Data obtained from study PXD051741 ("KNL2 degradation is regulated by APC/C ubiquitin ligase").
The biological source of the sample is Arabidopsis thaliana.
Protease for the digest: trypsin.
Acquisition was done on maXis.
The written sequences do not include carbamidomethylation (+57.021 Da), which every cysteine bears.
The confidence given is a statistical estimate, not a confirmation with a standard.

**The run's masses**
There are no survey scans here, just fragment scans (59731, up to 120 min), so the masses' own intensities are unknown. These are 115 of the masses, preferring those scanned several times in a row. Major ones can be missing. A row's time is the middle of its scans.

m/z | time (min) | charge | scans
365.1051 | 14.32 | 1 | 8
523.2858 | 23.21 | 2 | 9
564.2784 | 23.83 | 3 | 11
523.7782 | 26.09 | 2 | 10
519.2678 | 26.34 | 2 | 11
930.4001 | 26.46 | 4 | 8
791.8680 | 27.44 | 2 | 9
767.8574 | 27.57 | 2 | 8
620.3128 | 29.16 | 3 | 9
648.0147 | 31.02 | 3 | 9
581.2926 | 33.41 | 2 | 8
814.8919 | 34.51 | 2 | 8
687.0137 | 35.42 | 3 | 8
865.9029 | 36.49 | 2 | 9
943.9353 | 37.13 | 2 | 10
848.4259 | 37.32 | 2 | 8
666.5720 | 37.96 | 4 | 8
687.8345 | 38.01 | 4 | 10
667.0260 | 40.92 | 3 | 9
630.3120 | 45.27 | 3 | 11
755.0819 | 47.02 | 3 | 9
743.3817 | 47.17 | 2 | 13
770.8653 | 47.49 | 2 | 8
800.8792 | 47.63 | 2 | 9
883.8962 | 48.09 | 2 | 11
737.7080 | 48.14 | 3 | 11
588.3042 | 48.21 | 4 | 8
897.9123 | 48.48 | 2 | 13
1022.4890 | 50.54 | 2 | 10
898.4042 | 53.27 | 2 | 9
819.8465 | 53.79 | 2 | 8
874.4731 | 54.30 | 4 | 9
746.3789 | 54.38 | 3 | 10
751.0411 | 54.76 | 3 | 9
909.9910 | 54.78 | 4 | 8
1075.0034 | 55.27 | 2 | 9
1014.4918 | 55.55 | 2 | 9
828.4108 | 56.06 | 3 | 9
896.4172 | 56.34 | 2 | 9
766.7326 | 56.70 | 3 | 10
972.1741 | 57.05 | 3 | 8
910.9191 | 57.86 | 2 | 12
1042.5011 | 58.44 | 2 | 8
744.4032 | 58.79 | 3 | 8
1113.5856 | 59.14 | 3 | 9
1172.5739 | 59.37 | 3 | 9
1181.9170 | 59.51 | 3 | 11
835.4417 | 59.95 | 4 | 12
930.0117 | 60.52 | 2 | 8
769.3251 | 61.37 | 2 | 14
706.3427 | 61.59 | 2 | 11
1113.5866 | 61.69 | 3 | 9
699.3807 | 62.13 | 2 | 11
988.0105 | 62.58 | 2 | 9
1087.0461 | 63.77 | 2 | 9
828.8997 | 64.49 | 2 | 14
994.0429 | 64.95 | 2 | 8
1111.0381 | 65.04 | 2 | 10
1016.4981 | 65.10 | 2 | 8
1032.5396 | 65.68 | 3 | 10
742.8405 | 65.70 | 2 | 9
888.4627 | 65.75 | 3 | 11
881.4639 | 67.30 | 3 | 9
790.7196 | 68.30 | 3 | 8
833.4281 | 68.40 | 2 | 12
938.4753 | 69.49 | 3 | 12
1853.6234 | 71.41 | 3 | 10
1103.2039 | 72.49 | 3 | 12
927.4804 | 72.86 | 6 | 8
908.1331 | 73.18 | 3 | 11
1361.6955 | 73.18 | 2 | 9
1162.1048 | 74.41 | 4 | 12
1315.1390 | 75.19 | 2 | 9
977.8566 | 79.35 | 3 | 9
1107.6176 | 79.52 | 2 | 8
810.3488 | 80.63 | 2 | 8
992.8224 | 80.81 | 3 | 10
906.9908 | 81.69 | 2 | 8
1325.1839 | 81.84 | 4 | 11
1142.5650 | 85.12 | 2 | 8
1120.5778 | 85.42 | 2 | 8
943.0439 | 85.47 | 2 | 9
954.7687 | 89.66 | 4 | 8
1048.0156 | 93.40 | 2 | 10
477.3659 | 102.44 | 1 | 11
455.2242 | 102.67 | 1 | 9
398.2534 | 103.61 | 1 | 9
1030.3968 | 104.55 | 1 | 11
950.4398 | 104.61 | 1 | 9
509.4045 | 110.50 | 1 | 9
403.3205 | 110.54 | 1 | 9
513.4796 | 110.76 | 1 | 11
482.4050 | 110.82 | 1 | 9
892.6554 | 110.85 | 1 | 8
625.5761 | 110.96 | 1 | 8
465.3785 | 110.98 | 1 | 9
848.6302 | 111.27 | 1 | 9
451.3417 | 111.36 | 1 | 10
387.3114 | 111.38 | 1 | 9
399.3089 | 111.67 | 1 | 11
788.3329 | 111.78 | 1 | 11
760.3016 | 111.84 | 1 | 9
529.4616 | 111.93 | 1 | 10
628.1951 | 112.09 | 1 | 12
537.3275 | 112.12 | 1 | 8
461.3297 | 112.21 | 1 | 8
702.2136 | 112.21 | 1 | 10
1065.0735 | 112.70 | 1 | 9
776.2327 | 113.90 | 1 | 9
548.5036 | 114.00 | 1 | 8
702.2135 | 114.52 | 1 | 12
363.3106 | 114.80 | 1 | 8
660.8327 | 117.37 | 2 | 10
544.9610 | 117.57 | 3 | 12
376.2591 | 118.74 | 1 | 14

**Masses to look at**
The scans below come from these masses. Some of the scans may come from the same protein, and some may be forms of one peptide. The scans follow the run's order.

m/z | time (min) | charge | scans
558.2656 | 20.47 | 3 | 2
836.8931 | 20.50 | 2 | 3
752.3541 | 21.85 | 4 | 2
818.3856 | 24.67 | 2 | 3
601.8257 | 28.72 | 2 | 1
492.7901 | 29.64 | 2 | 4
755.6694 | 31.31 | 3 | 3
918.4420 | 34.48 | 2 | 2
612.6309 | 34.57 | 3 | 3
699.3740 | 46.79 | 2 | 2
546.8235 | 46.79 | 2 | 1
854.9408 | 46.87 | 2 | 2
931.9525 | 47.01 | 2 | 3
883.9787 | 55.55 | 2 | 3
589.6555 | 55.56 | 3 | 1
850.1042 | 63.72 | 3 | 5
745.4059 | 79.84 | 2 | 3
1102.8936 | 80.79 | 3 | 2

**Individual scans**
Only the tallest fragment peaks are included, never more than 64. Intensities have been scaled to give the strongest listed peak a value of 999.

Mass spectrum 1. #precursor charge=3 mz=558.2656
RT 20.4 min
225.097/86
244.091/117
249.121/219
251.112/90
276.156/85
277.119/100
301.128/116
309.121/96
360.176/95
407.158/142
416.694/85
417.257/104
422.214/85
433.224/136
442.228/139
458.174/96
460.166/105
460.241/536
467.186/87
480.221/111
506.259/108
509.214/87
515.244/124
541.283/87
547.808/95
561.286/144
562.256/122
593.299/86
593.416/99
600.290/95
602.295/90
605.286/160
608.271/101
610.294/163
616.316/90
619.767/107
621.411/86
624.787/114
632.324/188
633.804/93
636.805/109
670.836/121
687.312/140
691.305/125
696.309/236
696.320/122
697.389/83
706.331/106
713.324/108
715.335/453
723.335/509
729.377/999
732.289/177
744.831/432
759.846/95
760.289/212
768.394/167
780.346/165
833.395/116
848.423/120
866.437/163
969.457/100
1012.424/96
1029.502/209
Interpreted peaks: 276.156 = y2+; 407.158 = int(NEY); 442.228 = y4-H2O+; 460.166 = int(SENE); 460.241 = y4+; 515.244 = b5+; 561.286 = y5+; 632.324 = y6+; 636.805 = y11++; 729.377 = y7+; 744.831 = y13++; 780.346 = y14++; 848.423 = y8-H2O+; 866.437 = y8+; 1029.502 = y9+
Leading candidate: LASENEYHPATPSEK
Confidence: 99%

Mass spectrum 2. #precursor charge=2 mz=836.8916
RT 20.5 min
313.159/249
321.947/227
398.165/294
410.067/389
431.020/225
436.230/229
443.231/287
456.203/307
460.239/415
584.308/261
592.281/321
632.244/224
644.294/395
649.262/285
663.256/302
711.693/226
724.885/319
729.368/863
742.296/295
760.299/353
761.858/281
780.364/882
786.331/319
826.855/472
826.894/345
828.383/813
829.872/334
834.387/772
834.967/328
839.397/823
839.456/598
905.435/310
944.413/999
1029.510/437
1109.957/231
The same neutral mass as scan 1, at another charge and at about the same time. Recurring here: that scan's y4+, y7+, y9+ and y14++.
Interpreted peaks: 460.239 = y4+; 644.294 = b6+; 729.368 = y7+; 780.364 = y14++; 828.383 = prec-NH3++; 944.413 = b8+; 1029.510 = y9+
Leading candidate: LASENEYHPATPSEK
Confidence: 85%

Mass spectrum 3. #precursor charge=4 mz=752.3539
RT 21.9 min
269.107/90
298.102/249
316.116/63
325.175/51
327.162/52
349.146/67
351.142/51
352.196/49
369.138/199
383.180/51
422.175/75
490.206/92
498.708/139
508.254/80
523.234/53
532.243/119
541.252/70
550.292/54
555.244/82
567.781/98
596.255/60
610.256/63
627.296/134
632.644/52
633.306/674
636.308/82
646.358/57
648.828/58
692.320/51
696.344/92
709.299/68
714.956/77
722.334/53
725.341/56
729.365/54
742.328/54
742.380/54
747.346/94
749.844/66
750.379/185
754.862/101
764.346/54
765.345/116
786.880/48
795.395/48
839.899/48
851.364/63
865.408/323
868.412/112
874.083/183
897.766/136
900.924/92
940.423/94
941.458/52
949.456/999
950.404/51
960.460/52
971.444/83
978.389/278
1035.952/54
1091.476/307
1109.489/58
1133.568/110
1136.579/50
Interpreted peaks: 298.102 = b3-H2O+; 316.116 = b3+; 325.175 = y6++; 369.138 = b4-H2O+; 498.708 = b9++; 508.254 = int(QHEI); 550.292 = y5+; 555.244 = b10++; 567.781 = y11++; 633.306 = y18+++; 636.308 = y12++; 696.344 = y13-NH3++; 865.408 = y16++; 874.083 = y24+++; 897.766 = y25+++; 900.924 = y17++; 949.456 = y18++; 978.389 = b9-H2O+; 1091.476 = b10-H2O+; 1109.489 = b10+
Leading candidate: EGEASQQHEIPAGTYHHPEASTVSNTTK
Confidence: 90%

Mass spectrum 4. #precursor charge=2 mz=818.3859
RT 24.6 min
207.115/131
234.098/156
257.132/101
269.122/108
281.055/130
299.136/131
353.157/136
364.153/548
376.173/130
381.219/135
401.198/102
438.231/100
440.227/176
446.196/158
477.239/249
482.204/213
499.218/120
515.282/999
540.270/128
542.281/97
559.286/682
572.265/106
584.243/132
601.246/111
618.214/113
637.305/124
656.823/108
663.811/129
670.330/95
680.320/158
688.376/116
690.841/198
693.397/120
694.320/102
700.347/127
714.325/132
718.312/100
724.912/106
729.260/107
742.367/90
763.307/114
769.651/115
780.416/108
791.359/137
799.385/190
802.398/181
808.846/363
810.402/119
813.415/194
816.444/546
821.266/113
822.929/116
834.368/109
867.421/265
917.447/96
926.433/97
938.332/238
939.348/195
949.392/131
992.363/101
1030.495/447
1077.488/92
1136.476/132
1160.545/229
Interpreted peaks: 207.115 = a2+; 364.153 = b3+; 477.239 = b4+; 559.286 = y5+; 802.398 = y7+; 834.368 = b7+; 949.392 = b8+; 1030.495 = y9+; 1077.488 = b9+
Leading candidate: SFELENNDKPAESR
Confidence: 50%

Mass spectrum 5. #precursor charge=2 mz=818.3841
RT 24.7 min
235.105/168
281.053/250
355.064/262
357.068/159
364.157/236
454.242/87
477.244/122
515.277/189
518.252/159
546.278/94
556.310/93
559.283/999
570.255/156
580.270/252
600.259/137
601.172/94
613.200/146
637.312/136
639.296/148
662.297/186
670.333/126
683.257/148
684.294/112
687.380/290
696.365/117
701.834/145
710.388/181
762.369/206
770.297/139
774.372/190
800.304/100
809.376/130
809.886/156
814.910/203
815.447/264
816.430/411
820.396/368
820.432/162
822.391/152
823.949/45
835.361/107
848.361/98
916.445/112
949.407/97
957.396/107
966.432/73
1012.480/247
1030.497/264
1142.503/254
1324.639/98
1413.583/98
Interpreted peaks: 235.105 = b2+; 364.157 = b3+; 559.283 = y5+; 580.270 = y10++; 687.380 = y6+; 809.376 = prec-H2O++; 809.886 = prec-NH3++; 916.445 = y8+; 949.407 = b8+; 1012.480 = y9-H2O+; 1030.497 = y9+; 1142.503 = y10-NH3+
Leading candidate: SFELENNDKPAESR
Confidence: 99%

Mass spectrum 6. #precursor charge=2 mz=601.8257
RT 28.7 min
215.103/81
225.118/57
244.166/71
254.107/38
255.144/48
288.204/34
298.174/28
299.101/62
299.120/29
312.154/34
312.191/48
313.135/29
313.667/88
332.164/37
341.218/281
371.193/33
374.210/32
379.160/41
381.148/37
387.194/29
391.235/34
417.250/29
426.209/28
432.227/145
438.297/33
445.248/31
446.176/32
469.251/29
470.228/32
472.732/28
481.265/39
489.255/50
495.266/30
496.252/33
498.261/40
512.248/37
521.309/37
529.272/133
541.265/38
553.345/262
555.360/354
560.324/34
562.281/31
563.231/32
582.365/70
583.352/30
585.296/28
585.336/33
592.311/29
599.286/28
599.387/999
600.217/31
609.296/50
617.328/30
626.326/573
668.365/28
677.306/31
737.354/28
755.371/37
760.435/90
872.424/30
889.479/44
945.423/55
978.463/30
Interpreted peaks: 215.103 = b2+; 432.227 = y4+; 445.248 = y8++; 560.324 = y5+; 760.435 = y7+; 889.479 = y8+
Leading candidate: DVVESIKPGMK
Confidence: 90%

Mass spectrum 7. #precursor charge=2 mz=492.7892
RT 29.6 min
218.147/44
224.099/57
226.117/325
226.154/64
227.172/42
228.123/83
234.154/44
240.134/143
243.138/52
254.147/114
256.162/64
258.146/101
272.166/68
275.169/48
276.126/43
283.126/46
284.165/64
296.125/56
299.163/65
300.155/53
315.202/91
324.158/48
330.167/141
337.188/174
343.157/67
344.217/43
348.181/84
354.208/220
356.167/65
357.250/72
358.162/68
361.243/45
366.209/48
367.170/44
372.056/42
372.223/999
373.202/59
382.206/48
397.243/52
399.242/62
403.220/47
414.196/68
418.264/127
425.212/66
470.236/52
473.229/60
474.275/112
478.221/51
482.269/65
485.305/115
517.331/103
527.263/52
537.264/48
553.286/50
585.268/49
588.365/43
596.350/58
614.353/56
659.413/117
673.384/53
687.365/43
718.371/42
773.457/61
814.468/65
Interpreted peaks: 240.134 = b3-H2O+; 258.146 = b3+; 275.169 = y2+; 299.163 = y5-NH3++; 330.167 = int(SIE); 372.223 = y3+; 482.269 = b5-H2O+; 485.305 = y4+; 596.350 = y5-H2O+; 614.353 = y5+; 814.468 = y7+
Leading candidate: VASIEIPQK
Confidence: 99%

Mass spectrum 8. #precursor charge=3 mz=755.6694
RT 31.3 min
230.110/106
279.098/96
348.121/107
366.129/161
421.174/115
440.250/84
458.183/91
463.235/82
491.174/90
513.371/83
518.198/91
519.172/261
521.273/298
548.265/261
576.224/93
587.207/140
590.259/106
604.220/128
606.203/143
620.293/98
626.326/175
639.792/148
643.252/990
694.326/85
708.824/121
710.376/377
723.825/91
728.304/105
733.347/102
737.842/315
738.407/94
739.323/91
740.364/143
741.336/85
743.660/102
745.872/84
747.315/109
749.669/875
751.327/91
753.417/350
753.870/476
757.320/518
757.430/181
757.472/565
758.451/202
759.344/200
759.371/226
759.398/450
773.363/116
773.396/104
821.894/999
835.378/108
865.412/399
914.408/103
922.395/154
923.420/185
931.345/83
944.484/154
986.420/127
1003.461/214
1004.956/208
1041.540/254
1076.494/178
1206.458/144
Interpreted peaks: 230.110 = a2+; 348.121 = int(YDS-H2O); 366.129 = int(YDS); 421.174 = b3+; 518.198 = b4-H2O+; 519.172 = b4-NH3+; 521.273 = y9++; 606.203 = b5-NH3+; 694.326 = y13++; 710.376 = y6+; 737.842 = y14++; 749.669 = prec-H2O+++; 773.363 = y15++; 821.894 = y16++; 865.412 = y17++; 914.408 = y18-NH3++; 944.484 = y8+; 986.420 = b19-H2O++; 1041.540 = y9+; 1206.458 = b12-H2O+
Leading candidate: QEYDSPASGDSSPPHSSFIEK
Confidence: 90%

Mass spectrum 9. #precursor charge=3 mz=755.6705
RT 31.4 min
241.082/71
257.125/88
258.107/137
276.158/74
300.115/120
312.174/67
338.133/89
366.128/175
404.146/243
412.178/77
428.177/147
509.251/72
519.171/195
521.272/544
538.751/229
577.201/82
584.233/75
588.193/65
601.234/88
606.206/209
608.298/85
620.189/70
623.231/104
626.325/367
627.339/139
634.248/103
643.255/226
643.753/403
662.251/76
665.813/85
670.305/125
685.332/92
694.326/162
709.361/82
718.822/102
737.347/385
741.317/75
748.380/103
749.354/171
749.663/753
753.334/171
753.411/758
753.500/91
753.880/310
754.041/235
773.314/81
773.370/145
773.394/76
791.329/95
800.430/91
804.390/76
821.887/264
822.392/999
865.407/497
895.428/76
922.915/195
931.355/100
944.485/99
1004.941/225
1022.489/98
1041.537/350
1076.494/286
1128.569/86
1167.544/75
Same precursor as scan 8 and at about the same time. Shared peaks include that scan's y8+, y9+, y9++, y13++, y15++, y16++ and y17++.
Interpreted peaks: 241.082 = b2-NH3+; 258.107 = b2+; 276.158 = y2+; 312.174 = y5++; 366.128 = int(YDS); 404.146 = b3-NH3+; 428.177 = int(PASGD); 519.171 = b4-NH3+; 521.272 = y9++; 606.206 = b5-NH3+; 608.298 = y11++; 623.231 = b5+; 665.813 = y12++; 685.332 = y13-H2O++; 694.326 = y13++; 749.663 = prec-H2O+++; 773.314 = b7-H2O+; 773.370 = y15++; 791.329 = b7+; 821.887 = y16++; 865.407 = y17++; 922.915 = y18++; 944.485 = y8+; 1041.537 = y9+; 1128.569 = y10+
Leading candidate: QEYDSPASGDSSPPHSSFIEK
Confidence: 99%

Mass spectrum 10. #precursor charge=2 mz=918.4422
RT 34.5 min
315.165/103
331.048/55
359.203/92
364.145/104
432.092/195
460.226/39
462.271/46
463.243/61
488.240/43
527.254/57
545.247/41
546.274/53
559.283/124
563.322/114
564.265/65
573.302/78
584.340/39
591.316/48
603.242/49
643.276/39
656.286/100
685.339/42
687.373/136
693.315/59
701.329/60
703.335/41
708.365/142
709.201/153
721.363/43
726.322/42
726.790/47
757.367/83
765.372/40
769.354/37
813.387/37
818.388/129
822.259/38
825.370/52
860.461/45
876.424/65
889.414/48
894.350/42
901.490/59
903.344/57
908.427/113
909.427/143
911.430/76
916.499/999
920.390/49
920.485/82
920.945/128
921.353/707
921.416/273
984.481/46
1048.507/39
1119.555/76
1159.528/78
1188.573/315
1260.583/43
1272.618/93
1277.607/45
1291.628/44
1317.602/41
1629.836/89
Compared with scan 5, this peptide measures about 200.12 Da heavier. Shared peaks include that scan's y5+ and y6+. Moved by the same mass: scan 5's b3+ to 564.265 (b5+ here).
Interpreted peaks: 559.283 = y5+; 564.265 = b5+; 687.373 = y6+; 701.329 = y12++; 818.388 = y14++; 909.427 = prec-H2O++; 1159.528 = y10+; 1260.583 = b11-NH3+; 1272.618 = y11+; 1277.607 = b11+
Leading candidate: SLSFELENNDKPAESR
Confidence: 85%

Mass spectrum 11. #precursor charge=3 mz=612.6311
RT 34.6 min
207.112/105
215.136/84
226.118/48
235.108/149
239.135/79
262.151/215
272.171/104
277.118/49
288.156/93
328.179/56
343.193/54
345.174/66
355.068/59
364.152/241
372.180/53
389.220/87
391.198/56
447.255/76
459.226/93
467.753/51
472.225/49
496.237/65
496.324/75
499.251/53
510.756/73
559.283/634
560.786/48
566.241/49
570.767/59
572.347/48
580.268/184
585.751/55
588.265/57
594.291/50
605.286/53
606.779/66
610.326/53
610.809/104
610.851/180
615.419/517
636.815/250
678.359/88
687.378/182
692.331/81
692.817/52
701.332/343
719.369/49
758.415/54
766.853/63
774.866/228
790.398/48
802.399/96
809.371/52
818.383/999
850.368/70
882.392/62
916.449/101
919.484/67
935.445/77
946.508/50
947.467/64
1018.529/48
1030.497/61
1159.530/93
Same neutral mass as scan 10, at another charge and at about the same time. Shared peaks include that scan's y5+, y6+, y10+, y12++ and y14++.
Interpreted peaks: 207.112 = int(SF-CO); 235.108 = int(SF); 262.151 = y2+; 277.118 = int(FE); 288.156 = b3+; 364.152 = int(SFE); 391.198 = y3+; 559.283 = y5+; 580.268 = y10++; 636.815 = y11++; 687.378 = y6+; 692.331 = y12-H2O++; 692.817 = y12-NH3++; 701.332 = y12++; 774.866 = y13++; 802.399 = y7+; 809.371 = y14-H2O++; 818.383 = y14++; 916.449 = y8+; 1030.497 = y9+; 1159.530 = y10+
Leading candidate: SLSFELENNDKPAESR
Confidence: 99%

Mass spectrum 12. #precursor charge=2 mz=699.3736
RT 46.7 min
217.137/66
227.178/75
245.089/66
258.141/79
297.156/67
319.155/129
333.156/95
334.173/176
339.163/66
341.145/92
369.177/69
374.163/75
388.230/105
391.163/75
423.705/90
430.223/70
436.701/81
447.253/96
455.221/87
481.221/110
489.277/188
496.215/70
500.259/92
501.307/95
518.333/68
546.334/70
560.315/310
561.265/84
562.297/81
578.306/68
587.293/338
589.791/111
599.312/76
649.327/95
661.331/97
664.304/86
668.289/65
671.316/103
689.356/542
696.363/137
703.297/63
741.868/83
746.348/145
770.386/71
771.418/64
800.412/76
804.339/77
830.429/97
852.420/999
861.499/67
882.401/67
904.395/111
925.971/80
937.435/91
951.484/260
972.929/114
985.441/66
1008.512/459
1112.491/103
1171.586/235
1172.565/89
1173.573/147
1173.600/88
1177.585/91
Interpreted peaks: 227.178 = b2+; 334.173 = int(LYG); 388.230 = y4+; 447.253 = b4+; 489.277 = y5+; 518.333 = a5+; 546.334 = b5+; 560.315 = y6+; 689.356 = y7+; 852.420 = y8+; 951.484 = y9+; 1008.512 = y10+; 1171.586 = y11+
Leading candidate: LLYGVYEATVGGR
Confidence: 99%

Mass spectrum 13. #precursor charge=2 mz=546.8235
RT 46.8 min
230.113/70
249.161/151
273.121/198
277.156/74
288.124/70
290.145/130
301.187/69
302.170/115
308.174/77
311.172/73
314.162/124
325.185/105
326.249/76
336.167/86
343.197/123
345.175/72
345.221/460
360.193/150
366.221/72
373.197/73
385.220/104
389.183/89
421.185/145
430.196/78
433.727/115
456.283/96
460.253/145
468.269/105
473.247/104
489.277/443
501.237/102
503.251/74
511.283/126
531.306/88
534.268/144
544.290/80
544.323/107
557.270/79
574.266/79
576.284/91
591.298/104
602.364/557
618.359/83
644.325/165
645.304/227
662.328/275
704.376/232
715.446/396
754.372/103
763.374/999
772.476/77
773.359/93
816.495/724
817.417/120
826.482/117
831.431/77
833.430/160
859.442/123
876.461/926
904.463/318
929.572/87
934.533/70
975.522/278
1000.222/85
Interpreted peaks: 249.161 = a2+; 277.156 = b2+; 360.193 = b3-H2O+; 385.220 = y3-NH3+; 456.283 = y8-H2O++; 489.277 = y4+; 602.364 = y5+; 715.446 = y6+; 816.495 = y7+; 929.572 = y8+
Leading candidate: YLTILSNIR
Confidence: 99%

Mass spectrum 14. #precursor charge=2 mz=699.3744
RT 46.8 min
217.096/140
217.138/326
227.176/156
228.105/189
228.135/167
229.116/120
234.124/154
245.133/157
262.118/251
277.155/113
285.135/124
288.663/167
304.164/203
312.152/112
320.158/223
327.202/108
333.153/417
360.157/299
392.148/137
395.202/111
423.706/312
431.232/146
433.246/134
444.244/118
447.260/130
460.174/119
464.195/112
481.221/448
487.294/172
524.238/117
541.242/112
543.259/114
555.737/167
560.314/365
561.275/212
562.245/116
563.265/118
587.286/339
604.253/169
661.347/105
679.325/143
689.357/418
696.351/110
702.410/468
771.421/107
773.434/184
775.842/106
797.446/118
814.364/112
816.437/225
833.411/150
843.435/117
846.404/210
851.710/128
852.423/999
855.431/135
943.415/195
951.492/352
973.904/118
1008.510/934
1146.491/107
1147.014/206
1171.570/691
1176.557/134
The same precursor as scan 12 and at about the same time. Recurring here: that scan's b2+, b4+, y6+, y7+, y8+, y9+, y10+ and y11+.
Interpreted peaks: 227.176 = b2+; 320.158 = int(YGV); 433.246 = int(LYGV); 447.260 = b4+; 560.314 = y6+; 689.357 = y7+; 852.423 = y8+; 951.492 = y9+; 1008.510 = y10+; 1171.570 = y11+
Leading candidate: LLYGVYEATVGGR
Confidence: 99%

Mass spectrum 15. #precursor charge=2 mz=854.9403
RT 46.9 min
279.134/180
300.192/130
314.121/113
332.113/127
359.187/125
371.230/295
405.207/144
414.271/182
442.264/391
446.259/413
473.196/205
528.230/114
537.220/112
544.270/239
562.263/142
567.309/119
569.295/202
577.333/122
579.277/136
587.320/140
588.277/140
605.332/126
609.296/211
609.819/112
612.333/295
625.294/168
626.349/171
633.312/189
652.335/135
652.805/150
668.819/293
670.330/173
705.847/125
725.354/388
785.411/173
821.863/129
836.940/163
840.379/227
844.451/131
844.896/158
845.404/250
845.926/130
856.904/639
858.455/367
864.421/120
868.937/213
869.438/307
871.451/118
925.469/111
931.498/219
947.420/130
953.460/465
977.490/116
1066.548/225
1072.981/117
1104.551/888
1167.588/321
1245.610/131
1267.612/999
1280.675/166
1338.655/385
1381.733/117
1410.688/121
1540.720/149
Interpreted peaks: 300.192 = b3+; 371.230 = b4+; 414.271 = a5+; 442.264 = b5+; 446.259 = y4+; 544.270 = y11-NH3++; 577.333 = a6+; 587.320 = b6-H2O+; 605.332 = b6+; 845.926 = prec-H2O++; 858.455 = y8-NH3+; 1104.551 = y11+; 1245.610 = b13-H2O+; 1267.612 = y12+; 1338.655 = y13+
Leading candidate: SLVAAYGN[Deamidated]GNTTIGLEK
Confidence: 70%
Other candidates: SLVAAYGNGN[Deamidated]TTIGLEK 15%

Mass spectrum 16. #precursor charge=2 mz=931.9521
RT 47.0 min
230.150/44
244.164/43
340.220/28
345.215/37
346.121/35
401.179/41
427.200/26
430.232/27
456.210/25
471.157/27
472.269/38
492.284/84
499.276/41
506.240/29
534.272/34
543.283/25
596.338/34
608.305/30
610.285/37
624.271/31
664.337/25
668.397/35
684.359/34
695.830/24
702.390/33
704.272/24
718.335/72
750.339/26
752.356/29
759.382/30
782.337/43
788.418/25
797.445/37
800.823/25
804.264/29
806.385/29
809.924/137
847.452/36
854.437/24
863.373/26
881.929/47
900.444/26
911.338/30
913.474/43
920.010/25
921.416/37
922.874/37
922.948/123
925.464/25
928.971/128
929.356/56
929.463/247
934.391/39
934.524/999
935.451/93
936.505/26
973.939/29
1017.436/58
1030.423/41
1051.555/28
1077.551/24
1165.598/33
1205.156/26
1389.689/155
Interpreted peaks: 346.121 = b3+; 456.210 = b4-H2O+; 534.272 = y4+; 684.359 = b6+; 759.382 = y13++; 797.445 = b7+; 809.924 = y14++; 922.948 = prec-H2O++; 1389.689 = y12+
Leading candidate: EDTKPIIMQSADDIMR
Confidence: 90%

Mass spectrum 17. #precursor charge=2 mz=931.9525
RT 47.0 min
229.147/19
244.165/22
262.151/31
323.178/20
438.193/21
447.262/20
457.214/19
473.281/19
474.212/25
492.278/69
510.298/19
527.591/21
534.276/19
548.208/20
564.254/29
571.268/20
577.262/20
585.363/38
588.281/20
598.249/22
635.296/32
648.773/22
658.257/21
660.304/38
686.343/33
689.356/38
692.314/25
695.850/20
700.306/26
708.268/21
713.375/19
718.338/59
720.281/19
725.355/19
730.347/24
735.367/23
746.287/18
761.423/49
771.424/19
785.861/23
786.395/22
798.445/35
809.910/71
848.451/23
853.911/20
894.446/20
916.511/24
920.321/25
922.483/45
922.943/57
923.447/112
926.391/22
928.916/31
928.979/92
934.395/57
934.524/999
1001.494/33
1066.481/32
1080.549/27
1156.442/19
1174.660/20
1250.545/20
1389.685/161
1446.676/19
Same precursor as scan 16 and at about the same time. Recurring here: scan 16's y4+, y12+ and y14++.
Interpreted peaks: 474.212 = b4+; 534.276 = y4+; 571.268 = b5+; 686.343 = y12-H2O++; 809.910 = y14++; 922.943 = prec-H2O++; 923.447 = prec-NH3++; 1066.481 = y9+; 1389.685 = y12+
Leading candidate: EDTKPIIMQSADDIMR
Confidence: 90%

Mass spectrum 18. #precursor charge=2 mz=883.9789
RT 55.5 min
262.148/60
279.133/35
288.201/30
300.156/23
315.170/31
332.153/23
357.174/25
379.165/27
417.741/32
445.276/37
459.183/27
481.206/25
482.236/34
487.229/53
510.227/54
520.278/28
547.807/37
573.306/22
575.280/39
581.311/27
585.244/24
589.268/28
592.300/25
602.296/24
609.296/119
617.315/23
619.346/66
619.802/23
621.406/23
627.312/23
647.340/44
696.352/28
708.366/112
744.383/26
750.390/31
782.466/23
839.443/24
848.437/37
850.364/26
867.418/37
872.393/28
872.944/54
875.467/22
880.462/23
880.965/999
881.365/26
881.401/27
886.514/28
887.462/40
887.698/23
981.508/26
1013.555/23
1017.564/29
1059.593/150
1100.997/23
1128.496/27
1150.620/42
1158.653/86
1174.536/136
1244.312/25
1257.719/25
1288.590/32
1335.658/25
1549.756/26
Interpreted peaks: 482.236 = a5+; 510.227 = b5+; 609.296 = b6+; 619.346 = y5+; 708.366 = b7+; 750.390 = y6+; 875.467 = prec-NH3++; 1017.564 = b10+; 1059.593 = y9+; 1158.653 = y10+; 1257.719 = y11+
Leading candidate: TVGDHVVPLVMPFVEK
Confidence: 90%

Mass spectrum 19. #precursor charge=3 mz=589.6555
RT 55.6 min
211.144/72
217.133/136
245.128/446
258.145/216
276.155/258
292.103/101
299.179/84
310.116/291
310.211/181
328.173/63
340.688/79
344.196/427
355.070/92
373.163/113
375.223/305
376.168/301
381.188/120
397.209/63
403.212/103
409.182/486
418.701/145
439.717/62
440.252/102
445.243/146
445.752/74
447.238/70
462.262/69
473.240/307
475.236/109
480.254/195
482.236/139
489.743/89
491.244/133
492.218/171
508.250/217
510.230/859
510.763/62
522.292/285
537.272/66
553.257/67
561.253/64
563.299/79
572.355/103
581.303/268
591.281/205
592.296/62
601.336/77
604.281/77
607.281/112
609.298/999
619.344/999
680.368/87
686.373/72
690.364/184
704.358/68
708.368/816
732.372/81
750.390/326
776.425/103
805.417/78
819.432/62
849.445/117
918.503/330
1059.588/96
The same neutral mass as scan 18, in a different charge state and at about the same time. Shared peaks include scan 18's b5+, b6+, b7+, y5+, y6+ and y9+.
Interpreted peaks: 211.144 = int(PL); 217.133 = int(PF-CO); 245.128 = int(PF); 258.145 = b3+; 276.155 = y2+; 310.116 = int(GDH); 310.211 = int(VPL); 344.196 = int(PFV); 375.223 = y3+; 376.168 = int(MPF); 403.212 = b8++; 409.182 = int(VGDH); 473.240 = int(PFVE); 475.236 = int(VMPF); 482.236 = a5+; 492.218 = b5-H2O+; 510.230 = b5+; 522.292 = y4+; 581.303 = a6+; 601.336 = y5-H2O+; 609.298 = b6+; 619.344 = y5+; 680.368 = a7+; 708.368 = b7+; 732.372 = y6-H2O+; 750.390 = y6+; 805.417 = b8+; 849.445 = y7+; 918.503 = b9+; 1059.588 = y9+
Leading candidate: TVGDHVVPLVMPFVEK
Confidence: 99%

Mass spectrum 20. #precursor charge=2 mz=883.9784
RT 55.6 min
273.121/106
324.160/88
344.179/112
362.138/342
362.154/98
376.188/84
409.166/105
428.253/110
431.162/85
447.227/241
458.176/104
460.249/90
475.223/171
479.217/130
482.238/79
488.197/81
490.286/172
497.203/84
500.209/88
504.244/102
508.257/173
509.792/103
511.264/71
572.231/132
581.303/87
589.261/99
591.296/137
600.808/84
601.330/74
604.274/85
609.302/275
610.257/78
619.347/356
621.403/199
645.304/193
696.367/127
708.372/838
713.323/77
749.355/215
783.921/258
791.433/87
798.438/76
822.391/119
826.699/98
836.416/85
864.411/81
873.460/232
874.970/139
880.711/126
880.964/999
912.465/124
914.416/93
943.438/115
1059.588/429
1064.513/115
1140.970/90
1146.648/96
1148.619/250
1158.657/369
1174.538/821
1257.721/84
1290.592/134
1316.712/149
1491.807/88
Same precursor as scan 18 and at about the same time. Shared peaks include that scan's b6+, b7+, y5+, y9+, y10+ and y11+.
Interpreted peaks: 376.188 = int(FVE); 581.303 = a6+; 591.296 = b6-H2O+; 601.330 = y5-H2O+; 609.302 = b6+; 619.347 = y5+; 708.372 = b7+; 783.921 = y14++; 874.970 = prec-H2O++; 1059.588 = y9+; 1148.619 = b11+; 1158.657 = y10+; 1257.721 = y11+; 1491.807 = b14+
Leading candidate: TVGDHVVPLVMPFVEK
Confidence: 90%

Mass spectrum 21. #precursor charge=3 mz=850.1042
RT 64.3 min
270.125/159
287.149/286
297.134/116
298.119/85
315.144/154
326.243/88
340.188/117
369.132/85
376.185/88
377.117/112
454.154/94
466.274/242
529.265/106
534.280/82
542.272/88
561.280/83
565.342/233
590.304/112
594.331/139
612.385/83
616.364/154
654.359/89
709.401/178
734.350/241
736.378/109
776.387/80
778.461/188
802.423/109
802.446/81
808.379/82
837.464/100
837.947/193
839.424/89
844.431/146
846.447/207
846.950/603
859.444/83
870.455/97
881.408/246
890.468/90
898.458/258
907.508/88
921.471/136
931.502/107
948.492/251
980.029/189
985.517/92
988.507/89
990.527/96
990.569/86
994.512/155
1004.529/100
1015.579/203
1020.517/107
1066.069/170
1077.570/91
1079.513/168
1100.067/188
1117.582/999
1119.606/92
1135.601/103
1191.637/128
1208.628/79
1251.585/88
Interpreted peaks: 287.149 = a2+; 297.134 = b2-H2O+; 298.119 = b2-NH3+; 315.144 = b2+; 340.188 = int(PEL); 565.342 = y5+; 590.304 = y11-H2O++; 709.401 = y7+; 736.378 = b6-NH3+; 837.464 = y8+; 844.431 = prec-NH3+++; 898.458 = y17++; 948.492 = y9-NH3+; 1004.529 = y19++; 1117.582 = y21++
Leading candidate: QWPELVGSLLNNMTQQGSPAHLK
Confidence: 90%

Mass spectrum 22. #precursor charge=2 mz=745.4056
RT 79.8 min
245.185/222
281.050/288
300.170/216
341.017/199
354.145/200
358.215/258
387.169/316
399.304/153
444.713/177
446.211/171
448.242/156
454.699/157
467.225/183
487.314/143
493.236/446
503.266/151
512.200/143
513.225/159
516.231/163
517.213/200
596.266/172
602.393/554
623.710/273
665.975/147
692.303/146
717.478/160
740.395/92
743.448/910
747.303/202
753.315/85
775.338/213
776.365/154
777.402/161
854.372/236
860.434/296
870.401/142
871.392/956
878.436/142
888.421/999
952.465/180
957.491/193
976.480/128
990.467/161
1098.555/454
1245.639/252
Interpreted peaks: 245.185 = y2+; 358.215 = int(PLF); 387.169 = b3-NH3+; 602.393 = y5+; 775.338 = b6+; 870.401 = b7-H2O+; 871.392 = b7-NH3+; 888.421 = b7+; 1098.555 = b9+; 1245.639 = b10+
Leading candidate: QFQEQNLPLFLL
Confidence: 75%

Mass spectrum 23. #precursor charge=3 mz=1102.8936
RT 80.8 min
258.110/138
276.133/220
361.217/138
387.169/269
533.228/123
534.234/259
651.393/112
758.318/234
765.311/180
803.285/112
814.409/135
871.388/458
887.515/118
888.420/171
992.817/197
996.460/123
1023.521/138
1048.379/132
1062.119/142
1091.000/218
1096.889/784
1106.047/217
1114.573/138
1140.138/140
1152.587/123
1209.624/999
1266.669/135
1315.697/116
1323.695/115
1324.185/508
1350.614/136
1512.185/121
Interpreted peaks: 276.133 = b2+; 387.169 = b3-NH3+; 871.388 = b7-NH3+; 888.420 = b7+; 1096.889 = prec-H2O+++; 1152.587 = y20-H2O++; 1266.669 = y22++; 1323.695 = y23++
Leading candidate: QFQEQNLPLFLLSLSFELENNDKPAESR
Confidence: 60%

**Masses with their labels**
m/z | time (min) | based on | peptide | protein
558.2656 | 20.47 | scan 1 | LASENEYHPATPSEK | Protein BONZAI 1 (A0A5S9YGD6)
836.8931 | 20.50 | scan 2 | LASENEYHPATPSEK | Protein BONZAI 1 (A0A5S9YGD6)
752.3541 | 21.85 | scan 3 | EGEASQQHEIPAGTYHHPEASTVSNTTK | Protein BONZAI 1 (A0A5S9YGD6)
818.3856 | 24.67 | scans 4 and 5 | SFELENNDKPAESR | Importin N-terminal domain-containing protein (A0A178V8H5)
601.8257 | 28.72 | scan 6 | DVVESIKPGMK | Protein BONZAI 1 (A0A5S9YGD6)
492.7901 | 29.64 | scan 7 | VASIEIPQK | Importin N-terminal domain-containing protein (A0A178V8H5)
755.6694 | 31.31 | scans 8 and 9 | QEYDSPASGDSSPPHSSFIEK | a variant or close relative of Importin N-terminal domain-containing protein (A0A178V8H5)
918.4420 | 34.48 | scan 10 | SLSFELENNDKPAESR | Importin N-terminal domain-containing protein (A0A178V8H5)
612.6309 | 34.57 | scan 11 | SLSFELENNDKPAESR | Importin N-terminal domain-containing protein (A0A178V8H5)
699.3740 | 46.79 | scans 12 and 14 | LLYGVYEATVGGR | Protein BONZAI 1 (A0A5S9YGD6)
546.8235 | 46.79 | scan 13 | YLTILSNIR | Protein BONZAI 1 (A0A5S9YGD6)
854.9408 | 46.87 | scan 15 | SLVAAYGN[Deamidated]GNTTIGLEK (uncertain) | Protein BONZAI 1 (A0A5S9YGD6), if the peptide is right
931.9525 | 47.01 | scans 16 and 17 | EDTKPIIMQSADDIMR | a variant or close relative of Importin N-terminal domain-containing protein (A0A178V8H5)
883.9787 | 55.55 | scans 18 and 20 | TVGDHVVPLVMPFVEK | a variant or close relative of Importin N-terminal domain-containing protein (A0A178V8H5)
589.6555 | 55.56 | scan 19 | TVGDHVVPLVMPFVEK | a variant or close relative of Importin N-terminal domain-containing protein (A0A178V8H5)
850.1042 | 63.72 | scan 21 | QWPELVGSLLNNMTQQGSPAHLK | Importin N-terminal domain-containing protein (A0A178V8H5)
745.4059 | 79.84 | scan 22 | QFQEQNLPLFLL (uncertain) | Importin N-terminal domain-containing protein (A0A178V8H5), if the peptide is right
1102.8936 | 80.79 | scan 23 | QFQEQNLPLFLLSLSFELENNDKPAESR (uncertain) | Importin N-terminal domain-containing protein (A0A178V8H5), if the peptide is right

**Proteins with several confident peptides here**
- Scans 1, 2, 3, 6, 12, 13 and 14: 5 peptides of Protein BONZAI 1 (C24_LOCUS26319, A0A5S9YGD6). These scans cover residues 94-104, 114-126, 319-327, 336-350 and 395-422 of its 1350 residues. Scan 15 may belong here too.
- Scans 5, 7, 8, 9, 10, 11, 16, 17, 18, 19, 20 and 21: 7 peptides of Importin N-terminal domain-containing protein (AXX17_At3g08520, A0A178V8H5) or of its close relatives. Scans 4, 22 and 23 may belong here too.